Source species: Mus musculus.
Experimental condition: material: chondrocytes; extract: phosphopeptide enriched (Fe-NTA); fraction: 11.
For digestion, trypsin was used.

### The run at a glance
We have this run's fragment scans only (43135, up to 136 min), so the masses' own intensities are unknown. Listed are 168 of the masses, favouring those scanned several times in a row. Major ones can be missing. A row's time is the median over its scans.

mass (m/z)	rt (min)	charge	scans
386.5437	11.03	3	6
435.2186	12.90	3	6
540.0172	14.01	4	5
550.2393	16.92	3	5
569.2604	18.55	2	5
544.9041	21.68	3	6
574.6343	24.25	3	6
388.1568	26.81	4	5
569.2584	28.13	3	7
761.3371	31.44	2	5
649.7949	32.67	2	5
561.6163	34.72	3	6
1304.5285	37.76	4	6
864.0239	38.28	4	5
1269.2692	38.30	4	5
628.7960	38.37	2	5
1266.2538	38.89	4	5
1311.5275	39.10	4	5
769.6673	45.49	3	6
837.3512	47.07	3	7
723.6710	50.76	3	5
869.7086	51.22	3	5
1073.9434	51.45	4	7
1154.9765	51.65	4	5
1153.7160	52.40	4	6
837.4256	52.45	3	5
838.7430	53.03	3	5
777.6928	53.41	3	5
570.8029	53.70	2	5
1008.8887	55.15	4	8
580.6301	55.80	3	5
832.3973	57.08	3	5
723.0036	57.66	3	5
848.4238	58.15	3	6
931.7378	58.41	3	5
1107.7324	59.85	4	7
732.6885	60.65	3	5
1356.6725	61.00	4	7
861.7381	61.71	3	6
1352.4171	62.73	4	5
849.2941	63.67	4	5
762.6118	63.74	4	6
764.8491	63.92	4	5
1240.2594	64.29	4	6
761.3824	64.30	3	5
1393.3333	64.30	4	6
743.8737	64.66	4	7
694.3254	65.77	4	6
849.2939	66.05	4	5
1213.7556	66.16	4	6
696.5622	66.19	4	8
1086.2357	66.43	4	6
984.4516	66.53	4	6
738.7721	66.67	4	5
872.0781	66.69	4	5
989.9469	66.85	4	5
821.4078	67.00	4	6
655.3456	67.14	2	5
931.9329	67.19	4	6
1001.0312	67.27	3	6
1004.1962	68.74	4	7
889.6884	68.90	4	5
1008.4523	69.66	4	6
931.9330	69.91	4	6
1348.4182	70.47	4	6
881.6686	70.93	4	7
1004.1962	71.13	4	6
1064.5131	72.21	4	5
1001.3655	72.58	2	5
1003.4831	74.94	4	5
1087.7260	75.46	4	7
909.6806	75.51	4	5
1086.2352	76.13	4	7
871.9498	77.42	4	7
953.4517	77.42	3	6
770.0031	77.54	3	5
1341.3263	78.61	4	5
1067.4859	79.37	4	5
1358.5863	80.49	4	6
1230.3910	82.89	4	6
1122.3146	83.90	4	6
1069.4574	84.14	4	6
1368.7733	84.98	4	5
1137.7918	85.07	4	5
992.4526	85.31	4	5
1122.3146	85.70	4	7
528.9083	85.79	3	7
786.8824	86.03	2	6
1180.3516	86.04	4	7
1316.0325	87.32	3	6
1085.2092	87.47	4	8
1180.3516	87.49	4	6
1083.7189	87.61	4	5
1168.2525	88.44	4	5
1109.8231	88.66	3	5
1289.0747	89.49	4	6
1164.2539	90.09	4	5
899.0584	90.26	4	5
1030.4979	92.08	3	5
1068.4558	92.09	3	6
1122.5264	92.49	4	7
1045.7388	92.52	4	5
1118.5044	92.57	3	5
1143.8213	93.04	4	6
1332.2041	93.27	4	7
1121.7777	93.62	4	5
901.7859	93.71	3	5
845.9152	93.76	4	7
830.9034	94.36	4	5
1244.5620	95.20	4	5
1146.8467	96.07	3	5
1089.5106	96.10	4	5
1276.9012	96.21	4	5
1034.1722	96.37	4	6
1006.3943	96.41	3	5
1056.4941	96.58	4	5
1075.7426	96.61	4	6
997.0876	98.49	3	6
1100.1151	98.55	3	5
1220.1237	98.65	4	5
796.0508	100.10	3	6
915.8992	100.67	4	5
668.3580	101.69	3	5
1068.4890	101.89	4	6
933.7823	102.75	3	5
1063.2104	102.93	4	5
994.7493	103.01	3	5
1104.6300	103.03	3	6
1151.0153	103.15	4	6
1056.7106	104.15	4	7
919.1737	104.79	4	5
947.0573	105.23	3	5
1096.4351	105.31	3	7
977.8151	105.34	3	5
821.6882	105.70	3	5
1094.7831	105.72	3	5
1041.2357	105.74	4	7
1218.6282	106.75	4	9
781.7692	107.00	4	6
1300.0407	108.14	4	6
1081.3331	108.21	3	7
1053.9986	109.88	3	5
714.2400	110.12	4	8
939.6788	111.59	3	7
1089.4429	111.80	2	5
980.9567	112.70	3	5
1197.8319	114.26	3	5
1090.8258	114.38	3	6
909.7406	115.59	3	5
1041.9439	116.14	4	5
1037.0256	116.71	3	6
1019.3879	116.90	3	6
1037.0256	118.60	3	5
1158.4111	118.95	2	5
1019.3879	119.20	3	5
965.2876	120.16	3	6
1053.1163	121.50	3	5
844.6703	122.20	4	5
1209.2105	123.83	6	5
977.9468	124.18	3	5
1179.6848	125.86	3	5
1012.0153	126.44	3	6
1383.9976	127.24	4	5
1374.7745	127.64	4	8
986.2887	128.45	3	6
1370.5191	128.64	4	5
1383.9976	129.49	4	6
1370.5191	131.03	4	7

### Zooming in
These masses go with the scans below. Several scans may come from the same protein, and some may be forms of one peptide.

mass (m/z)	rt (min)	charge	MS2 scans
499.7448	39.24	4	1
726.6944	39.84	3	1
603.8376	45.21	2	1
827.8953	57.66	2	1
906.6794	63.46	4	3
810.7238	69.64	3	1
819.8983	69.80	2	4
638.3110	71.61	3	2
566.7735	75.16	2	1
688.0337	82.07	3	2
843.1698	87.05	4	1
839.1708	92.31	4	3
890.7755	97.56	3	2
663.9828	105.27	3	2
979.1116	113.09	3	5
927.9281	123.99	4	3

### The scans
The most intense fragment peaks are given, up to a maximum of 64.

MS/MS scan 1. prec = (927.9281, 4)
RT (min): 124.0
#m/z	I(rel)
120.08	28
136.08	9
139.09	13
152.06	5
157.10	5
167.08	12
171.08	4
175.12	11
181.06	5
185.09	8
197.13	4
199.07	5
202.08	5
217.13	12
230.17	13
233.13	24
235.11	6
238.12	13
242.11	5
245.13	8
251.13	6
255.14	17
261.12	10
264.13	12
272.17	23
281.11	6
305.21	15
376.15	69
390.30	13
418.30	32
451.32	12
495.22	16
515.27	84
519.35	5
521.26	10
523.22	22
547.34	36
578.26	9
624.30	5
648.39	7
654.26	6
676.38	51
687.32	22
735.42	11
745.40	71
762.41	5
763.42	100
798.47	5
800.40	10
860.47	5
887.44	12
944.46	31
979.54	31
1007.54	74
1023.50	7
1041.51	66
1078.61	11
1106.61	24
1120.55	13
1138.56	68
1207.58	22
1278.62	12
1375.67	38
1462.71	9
Ion assignments:
mz,ion
175.12,y1 +R
272.17,y2 +P
515.27,y4 +GW
687.32,y6 +GD
800.40,y7 +I
887.44,y8 +S
944.46,y9 +G
1041.51,y10 +P
521.26,y10²⁺
1138.56,y11 +P
418.30,b1 +(+304.21)-L
547.34,b2 +E
676.38,b3 +E
763.42,b4 +S
860.47,b5 +P
1007.54,b6 +F
1106.61,b7 +V
255.14,y2-NH3
1023.50,y10-H2O
1120.55,y11-H2O
1207.58,y12-H3PO4
1278.62,y13-H3PO4
1375.67,y14-H3PO4
1462.71,y15-H3PO4
745.40,b4-H2O
390.30,a1
519.35,a2
648.39,a3
735.42,a4
979.54,a6
1078.61,a7
157.10,internal SP-CO
167.08,internal SP-H2O
185.09,internal SP
197.13,internal VP
202.08,internal NS
217.13,internal PF-CO
233.13,internal PY-CO
242.11,internal PGS
245.13,internal PF
261.12,internal PY
376.15,internal PYD
523.22,internal PYDF
654.26,internal PYDFM
120.08,imm(F)
136.08,imm(Y)
305.21,cleaved tag
ID: (+304.21)-LEESPFVPYDFMNSSTSPAS(+79.97)PPGSIGDGWPR
Certainty: very high

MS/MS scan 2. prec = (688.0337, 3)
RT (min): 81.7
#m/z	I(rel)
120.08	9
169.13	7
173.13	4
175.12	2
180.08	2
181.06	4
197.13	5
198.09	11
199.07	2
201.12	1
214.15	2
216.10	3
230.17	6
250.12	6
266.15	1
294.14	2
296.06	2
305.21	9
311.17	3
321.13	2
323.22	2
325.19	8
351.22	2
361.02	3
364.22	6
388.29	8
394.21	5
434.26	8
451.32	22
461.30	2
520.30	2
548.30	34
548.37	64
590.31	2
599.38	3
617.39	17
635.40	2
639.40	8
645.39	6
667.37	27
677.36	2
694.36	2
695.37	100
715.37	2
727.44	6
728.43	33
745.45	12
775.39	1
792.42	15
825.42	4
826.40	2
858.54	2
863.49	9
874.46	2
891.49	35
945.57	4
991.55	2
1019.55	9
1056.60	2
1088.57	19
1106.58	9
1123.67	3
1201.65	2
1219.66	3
Ion assignments:
mz,ion
451.32,y1 +K(+304.21)
548.37,y2 +P
715.37,y3 +S(+79.97)
434.26,b1 +(+304.21)-E
548.30,b2 +N
695.37,b3 +F
792.42,b4 +P
891.49,b5 +V
1019.55,b6 +Q
1106.58,b7 +S
1219.66,b8 +I
617.39,y3-H3PO4
745.45,y4-H3PO4
825.42,y4-H2O
826.40,y4-NH3
858.54,y5-H3PO4
945.57,y6-H3PO4
677.36,b3-H2O
775.39,b4-NH3
874.46,b5-NH3
1088.57,b7-H2O
1201.65,b8-H2O
520.30,a2
667.37,a3
863.49,a5
991.55,a6
169.13,internal PV-CO
173.13,internal SI-CO
197.13,internal PV
198.09,internal QS-H2O
201.12,internal SI
216.10,internal QS
296.06,internal QS(+79.97)
325.19,internal PVQ
120.08,imm(F)
305.21,cleaved tag
ID: (+304.21)-ENFPVQSIQS(+79.97)PK(+304.21)
Certainty: very high

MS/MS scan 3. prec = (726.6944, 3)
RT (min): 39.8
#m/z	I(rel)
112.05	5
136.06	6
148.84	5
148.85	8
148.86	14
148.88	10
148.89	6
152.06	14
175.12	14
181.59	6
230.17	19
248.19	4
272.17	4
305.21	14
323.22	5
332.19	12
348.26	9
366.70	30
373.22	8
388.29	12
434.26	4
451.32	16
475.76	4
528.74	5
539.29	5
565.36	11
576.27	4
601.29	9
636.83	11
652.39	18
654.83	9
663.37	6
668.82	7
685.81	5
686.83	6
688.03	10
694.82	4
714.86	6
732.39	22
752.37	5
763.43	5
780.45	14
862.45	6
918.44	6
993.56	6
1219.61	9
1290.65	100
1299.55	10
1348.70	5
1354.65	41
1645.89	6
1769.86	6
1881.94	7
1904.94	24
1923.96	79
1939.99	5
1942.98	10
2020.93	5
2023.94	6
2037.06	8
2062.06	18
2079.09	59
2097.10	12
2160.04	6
Ion assignments:
mz,ion
451.32,y1 +K(+304.21)
565.36,y2 +N
652.39,y3 +S
780.45,y4 +Q
993.56,y6 +NV
1348.70,y9 +PEE
663.37,b3 +(+304.21)-SRD
332.19,b3²⁺
528.74,b6²⁺ +S(+79.97)PE
1299.55,b8 +EN
763.43,y4-NH3
732.39,b4-H3PO4
366.70,b4-H3PO4²⁺
601.29,b8-H3PO4²⁺
714.86,b10-H3PO4²⁺
305.21,cleaved tag
ID: (+304.21)-SRDS(+79.97)PEENVQSNK(+304.21)
Certainty: very high

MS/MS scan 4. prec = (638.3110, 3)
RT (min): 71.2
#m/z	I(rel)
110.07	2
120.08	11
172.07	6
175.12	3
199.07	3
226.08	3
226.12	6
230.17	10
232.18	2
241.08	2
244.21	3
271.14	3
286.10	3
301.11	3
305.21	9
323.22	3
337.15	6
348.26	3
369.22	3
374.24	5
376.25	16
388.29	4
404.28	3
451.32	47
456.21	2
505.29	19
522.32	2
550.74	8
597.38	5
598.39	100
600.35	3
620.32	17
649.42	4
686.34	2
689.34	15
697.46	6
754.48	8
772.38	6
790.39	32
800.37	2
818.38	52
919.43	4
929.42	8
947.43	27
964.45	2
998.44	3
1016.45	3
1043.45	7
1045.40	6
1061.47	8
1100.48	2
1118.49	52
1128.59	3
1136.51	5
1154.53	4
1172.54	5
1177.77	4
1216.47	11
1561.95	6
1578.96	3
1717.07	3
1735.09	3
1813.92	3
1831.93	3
Ion assignments:
mz,ion
451.32,y1 +K(+304.21)
598.39,y2 +F
697.46,y3 +V
754.48,y4 +G
376.25,b1 +(+304.21)-A
505.29,b2 +E
620.32,b3 +D
1045.40,b6 +S(+79.97)EE
1216.47,b8 +NG
689.34,b4-H3PO4
818.38,b5-H3PO4
947.43,b6-H3PO4
1061.47,b7-H3PO4
1118.49,b8-H3PO4
348.26,a1
172.07,internal NG
271.14,internal NGV
301.11,internal ENG
120.08,imm(F)
305.21,cleaved tag
ID: (+304.21)-AEDS(+79.97)EENGVFK(+304.21)
Certainty: very high

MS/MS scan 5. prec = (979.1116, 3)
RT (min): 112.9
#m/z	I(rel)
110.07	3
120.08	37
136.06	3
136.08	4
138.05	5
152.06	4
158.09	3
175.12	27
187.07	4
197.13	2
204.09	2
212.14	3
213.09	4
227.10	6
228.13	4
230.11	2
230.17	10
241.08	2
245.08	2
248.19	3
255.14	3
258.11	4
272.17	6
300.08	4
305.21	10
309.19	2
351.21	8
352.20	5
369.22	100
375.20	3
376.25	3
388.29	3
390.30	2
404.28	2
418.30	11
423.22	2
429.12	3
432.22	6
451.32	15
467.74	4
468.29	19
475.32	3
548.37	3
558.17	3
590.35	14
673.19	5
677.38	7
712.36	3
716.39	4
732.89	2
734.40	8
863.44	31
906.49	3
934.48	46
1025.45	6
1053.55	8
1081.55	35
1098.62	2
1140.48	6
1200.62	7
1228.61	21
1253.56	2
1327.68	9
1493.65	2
Ion assignments:
mz,ion
175.12,y1 +R
272.17,y2 +P
369.22,y3 +P
468.29,y4 +V
712.36,y6 +ED
418.30,b1 +(+304.21)-L
475.32,b2 +G
590.35,b3 +D
677.38,b4 +S
734.40,b5 +G
863.44,b6 +E
934.48,b7 +A
1081.55,b8 +F
1228.61,b9 +F
1327.68,b10 +V
158.09,y1-NH3
255.14,y2-NH3
351.21,y3-H2O
352.20,y3-NH3
1025.45,y9-H3PO4
1140.48,y10-H3PO4
1253.56,y11-H3PO4
716.39,b5-H2O
390.30,a1
906.49,a7
1053.55,a8
1200.62,a9
187.07,internal GE
197.13,internal VP
228.13,internal VQ
230.11,internal QE-CO
245.08,internal DE
258.11,internal QE
375.20,internal FVQ
120.08,imm(F)
305.21,cleaved tag
ID: (+304.21)-LGDSGEAFFVQELDS(+79.97)DEEDVPPR
Certainty: very high

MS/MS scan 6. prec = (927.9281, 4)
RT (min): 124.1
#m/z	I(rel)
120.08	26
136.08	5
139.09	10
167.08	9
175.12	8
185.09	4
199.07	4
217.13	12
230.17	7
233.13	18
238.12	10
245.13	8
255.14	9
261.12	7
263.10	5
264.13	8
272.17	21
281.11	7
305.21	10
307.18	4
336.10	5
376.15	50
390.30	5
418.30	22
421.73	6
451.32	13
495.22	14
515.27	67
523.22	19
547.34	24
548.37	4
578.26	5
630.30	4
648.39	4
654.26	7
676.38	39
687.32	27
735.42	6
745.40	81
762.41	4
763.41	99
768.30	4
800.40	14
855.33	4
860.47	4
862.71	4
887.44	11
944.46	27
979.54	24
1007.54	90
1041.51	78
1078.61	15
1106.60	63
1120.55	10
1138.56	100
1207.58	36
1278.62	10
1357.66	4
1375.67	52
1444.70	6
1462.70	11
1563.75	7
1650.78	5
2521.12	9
The same precursor as scan 1 and at about the same time. Shared peaks include that scan's y2, y4, y6, y7, y8, y9, y10 and y11.
Ion assignments:
mz,ion
175.12,y1 +R
272.17,y2 +P
515.27,y4 +GW
630.30,y5 +D
687.32,y6 +G
800.40,y7 +I
887.44,y8 +S
944.46,y9 +G
1041.51,y10 +P
1138.56,y11 +P
418.30,b1 +(+304.21)-L
547.34,b2 +E
676.38,b3 +E
763.41,b4 +S
860.47,b5 +P
1007.54,b6 +F
1106.60,b7 +V
255.14,y2-NH3
1120.55,y11-H2O
1207.58,y12-H3PO4
1278.62,y13-H3PO4
1375.67,y14-H3PO4
1462.70,y15-H3PO4
1563.75,y16-H3PO4
1650.78,y17-H3PO4
745.40,b4-H2O
390.30,a1
648.39,a3
735.42,a4
979.54,a6
1078.61,a7
167.08,internal SP-H2O
185.09,internal SP
217.13,internal PF-CO
233.13,internal PY-CO
245.13,internal PF
261.12,internal PY
263.10,internal DF
336.10,internal PAS(+79.97)
376.15,internal PYD
523.22,internal PYDF
654.26,internal PYDFM
768.30,internal PYDFMN
120.08,imm(F)
136.08,imm(Y)
305.21,cleaved tag
ID: (+304.21)-LEESPFVPYDFMNSSTSPAS(+79.97)PPGSIGDGWPR
Certainty: very high

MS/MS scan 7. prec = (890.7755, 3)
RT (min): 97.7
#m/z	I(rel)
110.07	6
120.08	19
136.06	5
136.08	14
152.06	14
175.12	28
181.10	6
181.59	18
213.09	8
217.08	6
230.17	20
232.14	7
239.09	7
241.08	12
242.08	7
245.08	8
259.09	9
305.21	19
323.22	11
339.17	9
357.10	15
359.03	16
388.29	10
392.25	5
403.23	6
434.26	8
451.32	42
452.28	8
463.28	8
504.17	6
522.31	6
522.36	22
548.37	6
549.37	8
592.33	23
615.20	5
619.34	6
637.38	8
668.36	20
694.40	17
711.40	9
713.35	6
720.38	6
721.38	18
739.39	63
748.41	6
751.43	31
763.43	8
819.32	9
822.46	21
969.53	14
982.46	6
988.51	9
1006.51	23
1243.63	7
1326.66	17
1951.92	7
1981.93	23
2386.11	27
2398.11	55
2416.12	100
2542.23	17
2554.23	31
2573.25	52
Ion assignments: no assignments
ID: not identified

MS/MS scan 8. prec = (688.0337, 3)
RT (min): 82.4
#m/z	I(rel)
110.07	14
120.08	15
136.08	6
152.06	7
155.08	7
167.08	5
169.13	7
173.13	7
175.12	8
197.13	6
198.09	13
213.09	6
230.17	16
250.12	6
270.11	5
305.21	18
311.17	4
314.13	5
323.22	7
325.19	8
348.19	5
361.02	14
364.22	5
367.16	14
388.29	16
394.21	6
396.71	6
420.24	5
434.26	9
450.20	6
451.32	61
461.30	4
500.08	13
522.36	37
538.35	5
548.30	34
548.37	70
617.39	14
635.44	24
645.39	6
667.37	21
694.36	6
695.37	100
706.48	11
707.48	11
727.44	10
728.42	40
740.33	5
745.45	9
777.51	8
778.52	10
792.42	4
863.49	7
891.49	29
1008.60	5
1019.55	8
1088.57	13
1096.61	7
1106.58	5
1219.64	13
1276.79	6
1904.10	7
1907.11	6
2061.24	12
The same precursor as scan 2. Shared peaks include that scan's b2, b3, b4, b5, b6, b7, y1 and y2.
Ion assignments:
mz,ion
451.32,y1 +K(+304.21)
548.37,y2 +P
434.26,b1 +(+304.21)-E
548.30,b2 +N
695.37,b3 +F
792.42,b4 +P
891.49,b5 +V
1019.55,b6 +Q
1106.58,b7 +S
617.39,y3-H3PO4
745.45,y4-H3PO4
1088.57,b7-H2O
667.37,a3
863.49,a5
169.13,internal PV-CO
197.13,internal PV
325.19,internal PVQ
120.08,imm(F)
305.21,cleaved tag
ID: (+304.21)-ENFPVQSIQS(+79.97)PK(+304.21)
Certainty: very high

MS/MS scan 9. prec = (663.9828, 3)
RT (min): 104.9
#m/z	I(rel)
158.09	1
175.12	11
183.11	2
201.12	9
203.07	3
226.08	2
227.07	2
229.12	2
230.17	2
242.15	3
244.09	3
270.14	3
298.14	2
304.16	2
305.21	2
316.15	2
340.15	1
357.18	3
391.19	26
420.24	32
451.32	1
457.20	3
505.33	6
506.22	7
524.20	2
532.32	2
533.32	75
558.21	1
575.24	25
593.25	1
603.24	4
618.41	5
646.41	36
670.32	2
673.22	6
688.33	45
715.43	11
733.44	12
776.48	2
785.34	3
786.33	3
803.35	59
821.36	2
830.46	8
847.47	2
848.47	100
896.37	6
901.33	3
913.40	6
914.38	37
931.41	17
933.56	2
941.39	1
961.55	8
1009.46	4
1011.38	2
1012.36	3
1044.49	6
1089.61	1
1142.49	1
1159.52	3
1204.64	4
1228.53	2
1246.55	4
Ion assignments:
mz,ion
175.12,y1 +R
304.16,y2 +E
391.19,y3 +S
506.22,y4 +D
673.22,y5 +S(+79.97)
901.33,y7 +DI
420.24,b1 +(+304.21)-D
533.32,b2 +L
646.41,b3 +L
733.44,b4 +S
848.47,b5 +D
961.55,b6 +L
1089.61,b7 +Q
1204.64,b8 +D
158.09,y1-NH3
575.24,y5-H3PO4
688.33,y6-H3PO4
803.35,y7-H3PO4
931.41,y8-H3PO4
1011.38,y8-H2O
1012.36,y8-NH3
1044.49,y9-H3PO4
1159.52,y10-H3PO4
1246.55,y11-H3PO4
715.43,b4-H2O
830.46,b5-H2O
505.33,a2
618.41,a3
933.56,a6
183.11,internal LS-H2O
201.12,internal LS
203.07,internal SD
229.12,internal DL
242.15,internal LQ
244.09,internal QD
298.14,internal LSD-H2O
316.15,internal LSD
357.18,internal DLQ
305.21,cleaved tag
ID: (+304.21)-DLLSDLQDIS(+79.97)DSER
Certainty: very high

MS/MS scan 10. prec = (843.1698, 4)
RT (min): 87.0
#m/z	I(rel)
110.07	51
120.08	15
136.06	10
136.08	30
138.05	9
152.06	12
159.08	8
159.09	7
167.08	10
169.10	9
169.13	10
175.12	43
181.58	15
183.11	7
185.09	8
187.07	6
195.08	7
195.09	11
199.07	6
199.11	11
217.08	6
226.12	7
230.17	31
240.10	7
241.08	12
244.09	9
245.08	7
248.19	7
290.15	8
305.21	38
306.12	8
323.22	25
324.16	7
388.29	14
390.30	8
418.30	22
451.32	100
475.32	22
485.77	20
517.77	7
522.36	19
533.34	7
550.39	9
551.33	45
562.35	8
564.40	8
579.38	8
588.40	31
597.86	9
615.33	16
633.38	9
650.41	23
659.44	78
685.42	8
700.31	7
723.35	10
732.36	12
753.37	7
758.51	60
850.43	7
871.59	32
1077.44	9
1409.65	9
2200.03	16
Ion assignments:
mz,ion
175.12,y1 +R
615.33,y5
418.30,b1 +(+304.21)-L
475.32,b2 +G
588.40,b3 +I
659.44,b4 +A
758.51,b5 +V
871.59,b6 +I
533.34,b8²⁺ +HG
597.86,b9²⁺ +E
633.38,b10²⁺ +A
551.33,y5-CH4SO
517.77,y9-H3PO4²⁺
390.30,a1
110.07,imm(H)
305.21,cleaved tag
ID: (+304.21)-LGIAVIHGEAQDAESDLVDGRHS(+79.97)PPM(+15.99)VR
Certainty: high

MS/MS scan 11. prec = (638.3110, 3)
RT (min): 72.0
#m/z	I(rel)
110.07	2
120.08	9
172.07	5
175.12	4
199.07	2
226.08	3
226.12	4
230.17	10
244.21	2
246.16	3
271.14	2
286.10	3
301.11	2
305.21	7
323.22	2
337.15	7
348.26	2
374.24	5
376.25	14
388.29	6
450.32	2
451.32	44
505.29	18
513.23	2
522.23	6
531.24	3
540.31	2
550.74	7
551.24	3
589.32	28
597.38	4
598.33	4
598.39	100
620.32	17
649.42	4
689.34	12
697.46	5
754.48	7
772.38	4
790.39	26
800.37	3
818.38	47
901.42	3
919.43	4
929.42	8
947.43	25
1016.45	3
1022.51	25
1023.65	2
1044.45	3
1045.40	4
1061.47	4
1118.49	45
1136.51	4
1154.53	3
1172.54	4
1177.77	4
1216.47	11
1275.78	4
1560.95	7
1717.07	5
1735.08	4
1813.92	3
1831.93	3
The same precursor as scan 4. The peaks in common include scan 4's b2, b3, b6, b8, y1, y2, y3 and y4.
Ion assignments:
mz,ion
451.32,y1 +K(+304.21)
598.39,y2 +F
697.46,y3 +V
754.48,y4 +G
513.23,y10³⁺
376.25,b1 +(+304.21)-A
505.29,b2 +E
620.32,b3 +D
1045.40,b6 +S(+79.97)EE
1216.47,b8 +NG
689.34,b4-H3PO4
818.38,b5-H3PO4
947.43,b6-H3PO4
1061.47,b7-H3PO4
1118.49,b8-H3PO4
348.26,a1
172.07,internal NG
271.14,internal NGV
301.11,internal ENG
120.08,imm(F)
305.21,cleaved tag
ID: (+304.21)-AEDS(+79.97)EENGVFK(+304.21)
Certainty: very high

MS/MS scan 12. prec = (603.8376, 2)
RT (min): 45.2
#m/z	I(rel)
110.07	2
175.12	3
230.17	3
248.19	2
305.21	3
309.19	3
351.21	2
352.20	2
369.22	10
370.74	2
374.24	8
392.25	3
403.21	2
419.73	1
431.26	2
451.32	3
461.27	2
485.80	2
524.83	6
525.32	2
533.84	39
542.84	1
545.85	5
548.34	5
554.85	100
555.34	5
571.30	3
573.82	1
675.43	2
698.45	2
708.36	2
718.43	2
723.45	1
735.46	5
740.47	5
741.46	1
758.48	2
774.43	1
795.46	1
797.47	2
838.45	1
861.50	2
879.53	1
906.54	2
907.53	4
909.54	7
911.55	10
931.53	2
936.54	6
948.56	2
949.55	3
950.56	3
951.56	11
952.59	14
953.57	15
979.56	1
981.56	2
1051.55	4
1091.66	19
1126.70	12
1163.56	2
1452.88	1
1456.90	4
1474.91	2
Ion assignments:
mz,ion
175.12,y1 +R
369.22,y3 +PP
525.32,y4 +R
735.46,y6 +PL
838.45,b4
419.73,b4²⁺
351.21,y3-H2O
352.20,y3-NH3
718.43,y6-NH3
740.47,b4-H3PO4
370.74,b4-H3PO4²⁺
554.85,precursor-H3PO4²⁺
305.21,cleaved tag
ID: (+304.21)-S(+79.97)PLRPPR
Certainty: very high

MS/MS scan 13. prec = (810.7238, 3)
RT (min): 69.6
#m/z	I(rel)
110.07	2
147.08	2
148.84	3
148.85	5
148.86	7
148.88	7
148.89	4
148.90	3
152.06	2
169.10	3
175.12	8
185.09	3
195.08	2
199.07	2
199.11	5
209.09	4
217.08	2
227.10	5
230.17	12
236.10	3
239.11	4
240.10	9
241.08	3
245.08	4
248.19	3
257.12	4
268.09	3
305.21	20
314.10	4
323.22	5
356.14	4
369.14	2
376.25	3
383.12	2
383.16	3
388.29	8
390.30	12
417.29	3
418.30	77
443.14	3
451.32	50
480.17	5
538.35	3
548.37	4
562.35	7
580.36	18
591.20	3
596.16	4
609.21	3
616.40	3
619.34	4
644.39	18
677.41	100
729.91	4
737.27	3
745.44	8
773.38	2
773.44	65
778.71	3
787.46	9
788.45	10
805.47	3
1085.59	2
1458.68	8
Ion assignments:
mz,ion
451.32,y1 +K(+304.21)
580.36,y2 +E
677.41,y3 +P
805.47,y4 +Q
418.30,b1 +(+304.21)-L
644.39,b3 +PE
773.44,b4 +E
562.35,y2-H2O
787.46,y4-H2O
788.45,y4-NH3
390.30,a1
616.40,a3
745.44,a4
185.09,internal PS
199.11,internal PE-CO
209.09,internal PE-H2O
217.08,internal ED-CO
227.10,internal PE
245.08,internal ED
257.12,internal QQ
356.14,internal PEE
596.16,internal PSS(+79.97)ED
305.21,cleaved tag
ID: (+304.21)-LPEEPSS(+79.97)EDEQQPEK(+304.21)
Certainty: low
Alternatives: (+304.21)-LPEEPS(+79.97)SEDEQQPEK(+304.21) - low

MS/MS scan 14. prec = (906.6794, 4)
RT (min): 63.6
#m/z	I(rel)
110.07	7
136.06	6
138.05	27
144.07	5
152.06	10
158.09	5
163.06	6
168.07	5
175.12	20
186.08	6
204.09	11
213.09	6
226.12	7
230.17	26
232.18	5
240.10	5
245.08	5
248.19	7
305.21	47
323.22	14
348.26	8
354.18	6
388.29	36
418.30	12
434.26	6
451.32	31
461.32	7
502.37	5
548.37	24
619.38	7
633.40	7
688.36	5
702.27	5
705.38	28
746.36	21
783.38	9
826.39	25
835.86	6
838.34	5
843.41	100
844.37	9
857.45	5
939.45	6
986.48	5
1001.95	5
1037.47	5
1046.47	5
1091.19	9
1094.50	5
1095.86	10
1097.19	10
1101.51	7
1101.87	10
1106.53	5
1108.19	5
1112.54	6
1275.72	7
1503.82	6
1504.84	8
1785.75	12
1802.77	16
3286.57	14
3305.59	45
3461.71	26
Ion assignments:
mz,ion
175.12,y1 +R
746.36,y6
843.41,y7 +P
1275.72,y8 +K(+304.21)
461.32,b1 +(+304.21)-R
705.38,b3 +ED
939.45,b5 +SM(+15.99)
158.09,y1-NH3
826.39,y7-NH3
688.36,b3-NH3
354.18,internal PQQ
305.21,cleaved tag
ID: (+304.21)-REDSM(+15.99)EDRGEEDDS(+79.97)LAIK(+304.21)PPQQMSR
Certainty: moderate
Alternatives: (+304.21)-REDS(+79.97)M(+15.99)EDRGEEDDSLAIK(+304.21)PPQQMSR - very low

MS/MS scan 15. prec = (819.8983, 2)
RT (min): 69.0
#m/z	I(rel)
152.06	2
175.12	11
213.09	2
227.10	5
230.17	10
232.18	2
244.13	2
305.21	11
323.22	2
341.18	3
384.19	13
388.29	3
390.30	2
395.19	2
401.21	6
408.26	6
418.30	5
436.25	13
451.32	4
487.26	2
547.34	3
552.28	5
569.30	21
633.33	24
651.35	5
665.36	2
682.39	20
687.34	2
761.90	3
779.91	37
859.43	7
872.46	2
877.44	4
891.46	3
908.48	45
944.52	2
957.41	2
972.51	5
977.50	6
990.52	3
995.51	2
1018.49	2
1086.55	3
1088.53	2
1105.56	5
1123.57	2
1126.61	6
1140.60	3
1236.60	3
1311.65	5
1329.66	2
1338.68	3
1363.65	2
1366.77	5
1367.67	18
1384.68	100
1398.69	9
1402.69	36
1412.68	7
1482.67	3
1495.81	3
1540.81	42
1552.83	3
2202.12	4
Ion assignments:
mz,ion
175.12,y1 +R
401.21,y3 +PE
569.30,y5 +PA
682.39,y6 +L
908.48,y8 +PE
436.25,b1 +(+304.21)-M
957.41,b5
384.19,y3-NH3
552.28,y5-NH3
665.36,y6-NH3
891.46,y8-NH3
977.50,y9-H3PO4
1105.56,y10-H3PO4
633.33,b3-H3PO4
859.43,b5-H3PO4
972.51,b6-H3PO4
1140.60,b8-H3PO4
408.26,a1
395.19,internal PAPE
305.21,cleaved tag
ID: (+304.21)-MQS(+79.97)PELPAPER
Certainty: very high

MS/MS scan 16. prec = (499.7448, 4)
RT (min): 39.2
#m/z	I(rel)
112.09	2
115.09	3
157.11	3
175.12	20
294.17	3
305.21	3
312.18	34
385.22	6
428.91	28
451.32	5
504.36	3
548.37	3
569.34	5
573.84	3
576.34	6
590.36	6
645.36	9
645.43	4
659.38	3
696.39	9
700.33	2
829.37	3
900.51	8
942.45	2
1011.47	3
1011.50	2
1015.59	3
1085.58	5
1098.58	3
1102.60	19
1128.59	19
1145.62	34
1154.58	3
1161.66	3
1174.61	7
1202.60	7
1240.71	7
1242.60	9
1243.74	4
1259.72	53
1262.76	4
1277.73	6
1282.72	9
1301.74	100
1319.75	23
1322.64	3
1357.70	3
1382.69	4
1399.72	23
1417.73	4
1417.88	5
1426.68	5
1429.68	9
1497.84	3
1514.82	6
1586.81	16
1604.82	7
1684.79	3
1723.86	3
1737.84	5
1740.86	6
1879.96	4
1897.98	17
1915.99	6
Ion assignments:
mz,ion
175.12,y1 +R
312.18,y2 +H
696.39,y5 +LRD
1011.50,y8 +EGE
576.34,b2 +(+304.21)-RD
1684.79,b11
157.11,y1-H2O
294.17,y2-H2O
1322.64,y11-H3PO4
645.36,b3-H3PO4
1202.60,b8-H3PO4
1586.81,b11-H3PO4
1723.86,b12-H3PO4
112.09,imm(R-NH3)
305.21,cleaved tag
ID: (+304.21)-RDS(+79.97)LEEGELRDHR
Certainty: very high

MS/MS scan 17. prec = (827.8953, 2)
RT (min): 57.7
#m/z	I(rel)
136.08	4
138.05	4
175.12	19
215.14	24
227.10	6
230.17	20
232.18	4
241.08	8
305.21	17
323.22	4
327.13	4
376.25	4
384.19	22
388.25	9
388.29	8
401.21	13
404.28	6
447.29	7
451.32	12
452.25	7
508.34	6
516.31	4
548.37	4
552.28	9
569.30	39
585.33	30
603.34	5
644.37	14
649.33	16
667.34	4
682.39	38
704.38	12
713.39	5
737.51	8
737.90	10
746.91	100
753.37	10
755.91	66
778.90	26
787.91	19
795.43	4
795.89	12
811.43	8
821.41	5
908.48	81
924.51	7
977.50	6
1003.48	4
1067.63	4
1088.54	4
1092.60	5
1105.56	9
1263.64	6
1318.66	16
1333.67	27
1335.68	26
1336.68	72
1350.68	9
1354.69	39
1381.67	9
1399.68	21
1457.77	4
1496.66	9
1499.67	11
Against scan 15, the neutral mass is about 15.99 Da heavier. The peaks in common include that scan's y1, y3, y5, y6 and y8. Moved by the same mass: scan 15's b1 to 452.25.
Ion assignments:
mz,ion
175.12,y1 +R
401.21,y3 +PE
569.30,y5 +PA
682.39,y6 +L
811.43,y7 +E
908.48,y8 +P
452.25,b1 +(+304.21)-M(+15.99)
384.19,y3-NH3
552.28,y5-NH3
977.50,y9-H3PO4
1105.56,y10-H3PO4
516.31,b2-CH4SO
649.33,b3-H3PO4
778.90,precursor-H3PO4²⁺
795.89,precursor-CH4SO²⁺
305.21,cleaved tag
ID: (+304.21)-M(+15.99)QS(+79.97)PELPAPER
Certainty: very high

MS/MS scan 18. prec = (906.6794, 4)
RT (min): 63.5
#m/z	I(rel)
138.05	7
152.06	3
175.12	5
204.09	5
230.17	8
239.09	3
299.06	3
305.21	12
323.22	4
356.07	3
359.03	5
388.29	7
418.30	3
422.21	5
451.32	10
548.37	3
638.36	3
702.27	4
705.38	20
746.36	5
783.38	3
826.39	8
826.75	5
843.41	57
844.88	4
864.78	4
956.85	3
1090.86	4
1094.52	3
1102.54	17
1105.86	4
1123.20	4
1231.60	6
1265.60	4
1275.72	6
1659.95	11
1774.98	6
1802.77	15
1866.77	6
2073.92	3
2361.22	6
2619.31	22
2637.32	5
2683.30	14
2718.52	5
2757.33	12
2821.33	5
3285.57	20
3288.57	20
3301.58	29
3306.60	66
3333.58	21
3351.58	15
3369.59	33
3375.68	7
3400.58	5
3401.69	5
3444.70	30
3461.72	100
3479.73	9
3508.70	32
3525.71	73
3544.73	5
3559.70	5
Ion assignments:
mz,ion
175.12,y1 +R
746.36,y6
843.41,y7 +P
422.21,y7²⁺
1275.72,y8 +K(+304.21)
638.36,y8²⁺
1659.95,y12
1774.98,y13 +D
2361.22,y18
705.38,b3 +(+304.21)-RED
826.39,y7-NH3
2821.33,y22-H3PO4
1866.77,b13-H3PO4
2683.30,b18-H3PO4
3351.58,b24-H3PO4
305.21,cleaved tag
ID: (+304.21)-REDS(+79.97)M(+15.99)EDRGEEDDSLAIK(+304.21)PPQQMSR
Certainty: high

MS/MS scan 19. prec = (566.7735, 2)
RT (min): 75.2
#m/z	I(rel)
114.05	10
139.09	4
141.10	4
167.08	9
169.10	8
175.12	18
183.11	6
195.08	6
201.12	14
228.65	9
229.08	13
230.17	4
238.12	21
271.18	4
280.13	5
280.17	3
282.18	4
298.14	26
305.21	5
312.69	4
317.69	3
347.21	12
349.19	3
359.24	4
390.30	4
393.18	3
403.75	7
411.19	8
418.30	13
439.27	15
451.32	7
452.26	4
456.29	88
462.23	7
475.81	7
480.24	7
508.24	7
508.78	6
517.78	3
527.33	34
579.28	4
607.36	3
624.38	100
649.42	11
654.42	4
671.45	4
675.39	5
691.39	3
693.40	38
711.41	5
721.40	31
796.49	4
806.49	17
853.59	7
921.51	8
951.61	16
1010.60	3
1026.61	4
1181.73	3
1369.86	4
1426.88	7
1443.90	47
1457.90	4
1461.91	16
Ion assignments:
mz,ion
175.12,y1 +R
359.24,y3 +AL
456.29,y4 +P
527.33,y5 +A
624.38,y6 +P
312.69,y6²⁺
114.05,b1 +(+42.01)-A
229.08,b2 +D
271.18,y2-NH3
439.27,y4-NH3
607.36,y6-NH3
693.40,y7-H3PO4
347.21,y7-H3PO4²⁺
806.49,y8-H3PO4
403.75,y8-H3PO4²⁺
921.51,y9-H3PO4
411.19,b4-H3PO4
508.24,b5-H3PO4
579.28,b6-H3PO4
517.78,precursor-H3PO4²⁺
141.10,internal PA-CO
169.10,internal PA
282.18,internal PAL
ID: (+42.01)-ADLS(+79.97)PAPALR
Certainty: very high

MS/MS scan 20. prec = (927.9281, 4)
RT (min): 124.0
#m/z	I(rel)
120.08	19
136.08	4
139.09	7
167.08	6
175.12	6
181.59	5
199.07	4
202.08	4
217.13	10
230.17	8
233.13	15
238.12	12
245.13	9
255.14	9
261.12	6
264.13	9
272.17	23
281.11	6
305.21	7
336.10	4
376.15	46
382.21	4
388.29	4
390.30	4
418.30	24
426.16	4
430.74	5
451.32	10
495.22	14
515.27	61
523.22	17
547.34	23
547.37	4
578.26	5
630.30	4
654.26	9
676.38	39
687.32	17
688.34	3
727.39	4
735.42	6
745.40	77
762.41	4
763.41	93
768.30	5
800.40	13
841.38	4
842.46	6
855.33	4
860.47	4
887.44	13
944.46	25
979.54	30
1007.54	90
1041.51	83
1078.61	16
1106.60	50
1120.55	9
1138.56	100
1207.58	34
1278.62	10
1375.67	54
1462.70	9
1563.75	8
Same precursor as scan 1 and at about the same time. Shared peaks include scan 1's y2, y4, y6, y7, y8, y9, y10 and y11.
Ion assignments:
mz,ion
175.12,y1 +R
272.17,y2 +P
515.27,y4 +GW
630.30,y5 +D
687.32,y6 +G
800.40,y7 +I
887.44,y8 +S
944.46,y9 +G
1041.51,y10 +P
1138.56,y11 +P
418.30,b1 +(+304.21)-L
547.34,b2 +E
676.38,b3 +E
763.41,b4 +S
860.47,b5 +P
1007.54,b6 +F
1106.60,b7 +V
255.14,y2-NH3
1120.55,y11-H2O
1207.58,y12-H3PO4
1278.62,y13-H3PO4
1375.67,y14-H3PO4
688.34,y14-H3PO4²⁺
1462.70,y15-H3PO4
1563.75,y16-H3PO4
745.40,b4-H2O
842.46,b5-H2O
390.30,a1
735.42,a4
979.54,a6
1078.61,a7
202.08,internal NS
217.13,internal PF-CO
233.13,internal PY-CO
245.13,internal PF
261.12,internal PY
336.10,internal PAS(+79.97)
376.15,internal PYD
426.16,internal YDF
523.22,internal PYDF
654.26,internal PYDFM
768.30,internal PYDFMN
120.08,imm(F)
136.08,imm(Y)
305.21,cleaved tag
ID: (+304.21)-LEESPFVPYDFMNSSTSPAS(+79.97)PPGSIGDGWPR
Certainty: very high

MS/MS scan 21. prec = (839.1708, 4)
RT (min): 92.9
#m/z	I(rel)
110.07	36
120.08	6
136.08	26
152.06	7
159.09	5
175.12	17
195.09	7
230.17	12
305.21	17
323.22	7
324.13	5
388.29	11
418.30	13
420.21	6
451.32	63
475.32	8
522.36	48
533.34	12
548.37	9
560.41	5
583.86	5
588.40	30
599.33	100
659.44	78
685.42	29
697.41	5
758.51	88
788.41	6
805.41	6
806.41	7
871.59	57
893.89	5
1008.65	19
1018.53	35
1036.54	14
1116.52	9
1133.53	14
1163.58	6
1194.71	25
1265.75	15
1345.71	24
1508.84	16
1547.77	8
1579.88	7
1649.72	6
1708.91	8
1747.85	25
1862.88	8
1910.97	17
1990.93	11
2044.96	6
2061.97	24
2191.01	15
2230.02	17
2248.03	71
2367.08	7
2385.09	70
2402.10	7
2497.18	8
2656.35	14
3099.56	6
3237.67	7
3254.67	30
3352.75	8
Against scan 10, the neutral mass is about 16.00 Da lighter. Recurring here: that scan's b1, b2, b3, b4, b5, b6, b8²⁺ and y1. Shifted by that mass: that scan's y5 to 599.33.
Ion assignments:
mz,ion
175.12,y1 +R
599.33,y5
1116.52,y9
418.30,b1 +(+304.21)-L
475.32,b2 +G
588.40,b3 +I
659.44,b4 +A
758.51,b5 +V
871.59,b6 +I
1008.65,b7 +H
533.34,b8²⁺ +G
1194.71,b9 +E
1265.75,b10 +A
697.41,b11²⁺ +Q
1508.84,b12 +D
1579.88,b13 +A
1708.91,b14 +E
1910.97,b16 +SD
805.41,y7-H3PO4
1018.53,y9-H3PO4
1345.71,y12-H3PO4
1547.77,y14-H3PO4
1747.85,y16-H3PO4
1862.88,y17-H3PO4
1990.93,y18-H3PO4
2061.97,y19-H3PO4
2191.01,y20-H3PO4
2248.03,y21-H3PO4
2385.09,y22-H3PO4
560.41,a3
195.09,internal HG
324.13,internal HGE
110.07,imm(H)
305.21,cleaved tag
ID: (+304.21)-LGIAVIHGEAQDAESDLVDGRHS(+79.97)PPMVR
Certainty: very high

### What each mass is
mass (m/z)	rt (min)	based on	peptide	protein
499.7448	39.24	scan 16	(+304.21)-RDS(+79.97)LEEGELRDHR	Cdk11b
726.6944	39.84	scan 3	(+304.21)-SRDS(+79.97)PEENVQSNK(+304.21)	Tnrc6a
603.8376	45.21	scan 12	(+304.21)-S(+79.97)PLRPPR	Cdk11b
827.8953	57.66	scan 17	(+304.21)-M(+15.99)QS(+79.97)PELPAPER	Scrib (or a close relative)
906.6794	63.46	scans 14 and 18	(+304.21)-REDS(+79.97)M(+15.99)EDRGEEDDSLAIK(+304.21)PPQQMSR	Cdk11b
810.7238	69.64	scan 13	(+304.21)-LPEEPSS(+79.97)EDEQQPEK(+304.21) (site uncertain)	Itsn1
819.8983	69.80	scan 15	(+304.21)-MQS(+79.97)PELPAPER	Scrib (or a close relative)
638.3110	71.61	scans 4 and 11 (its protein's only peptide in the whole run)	(+304.21)-AEDS(+79.97)EENGVFK(+304.21)	Ibsp (rests on one peptide)
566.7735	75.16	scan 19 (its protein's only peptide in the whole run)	(+42.01)-ADLS(+79.97)PAPALR	Lysmd2 (rests on one peptide)
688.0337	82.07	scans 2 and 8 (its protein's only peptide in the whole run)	(+304.21)-ENFPVQSIQS(+79.97)PK(+304.21)	Ticrr (rests on one peptide)
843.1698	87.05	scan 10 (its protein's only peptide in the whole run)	(+304.21)-LGIAVIHGEAQDAESDLVDGRHS(+79.97)PPM(+15.99)VR	Prpsap2 (rests on one peptide)
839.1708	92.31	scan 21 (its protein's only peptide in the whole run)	(+304.21)-LGIAVIHGEAQDAESDLVDGRHS(+79.97)PPMVR	Prpsap2 (rests on one peptide)
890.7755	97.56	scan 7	unlabelled	-
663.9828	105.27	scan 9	(+304.21)-DLLSDLQDIS(+79.97)DSER	Cdk11b
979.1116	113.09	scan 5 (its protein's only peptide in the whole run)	(+304.21)-LGDSGEAFFVQELDS(+79.97)DEEDVPPR	Lpin3 (rests on one peptide)
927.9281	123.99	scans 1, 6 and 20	(+304.21)-LEESPFVPYDFMNSSTSPAS(+79.97)PPGSIGDGWPR	Tnrc6a

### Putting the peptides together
- Scans 1, 3, 6 and 20: 2 peptides of Trinucleotide repeat-containing gene 6A protein (Tnrc6a, Q3UHK8). These scans cover residues 1199-1211 and 1501-1531 of its 1896 residues.
- Scans 9, 12, 14, 16 and 18: 4 peptides of Cyclin-dependent kinase 11B (Cdk11b, P24788). These scans cover residues 45-57, 69-93, 234-240 and 261-274 of its 784 residues.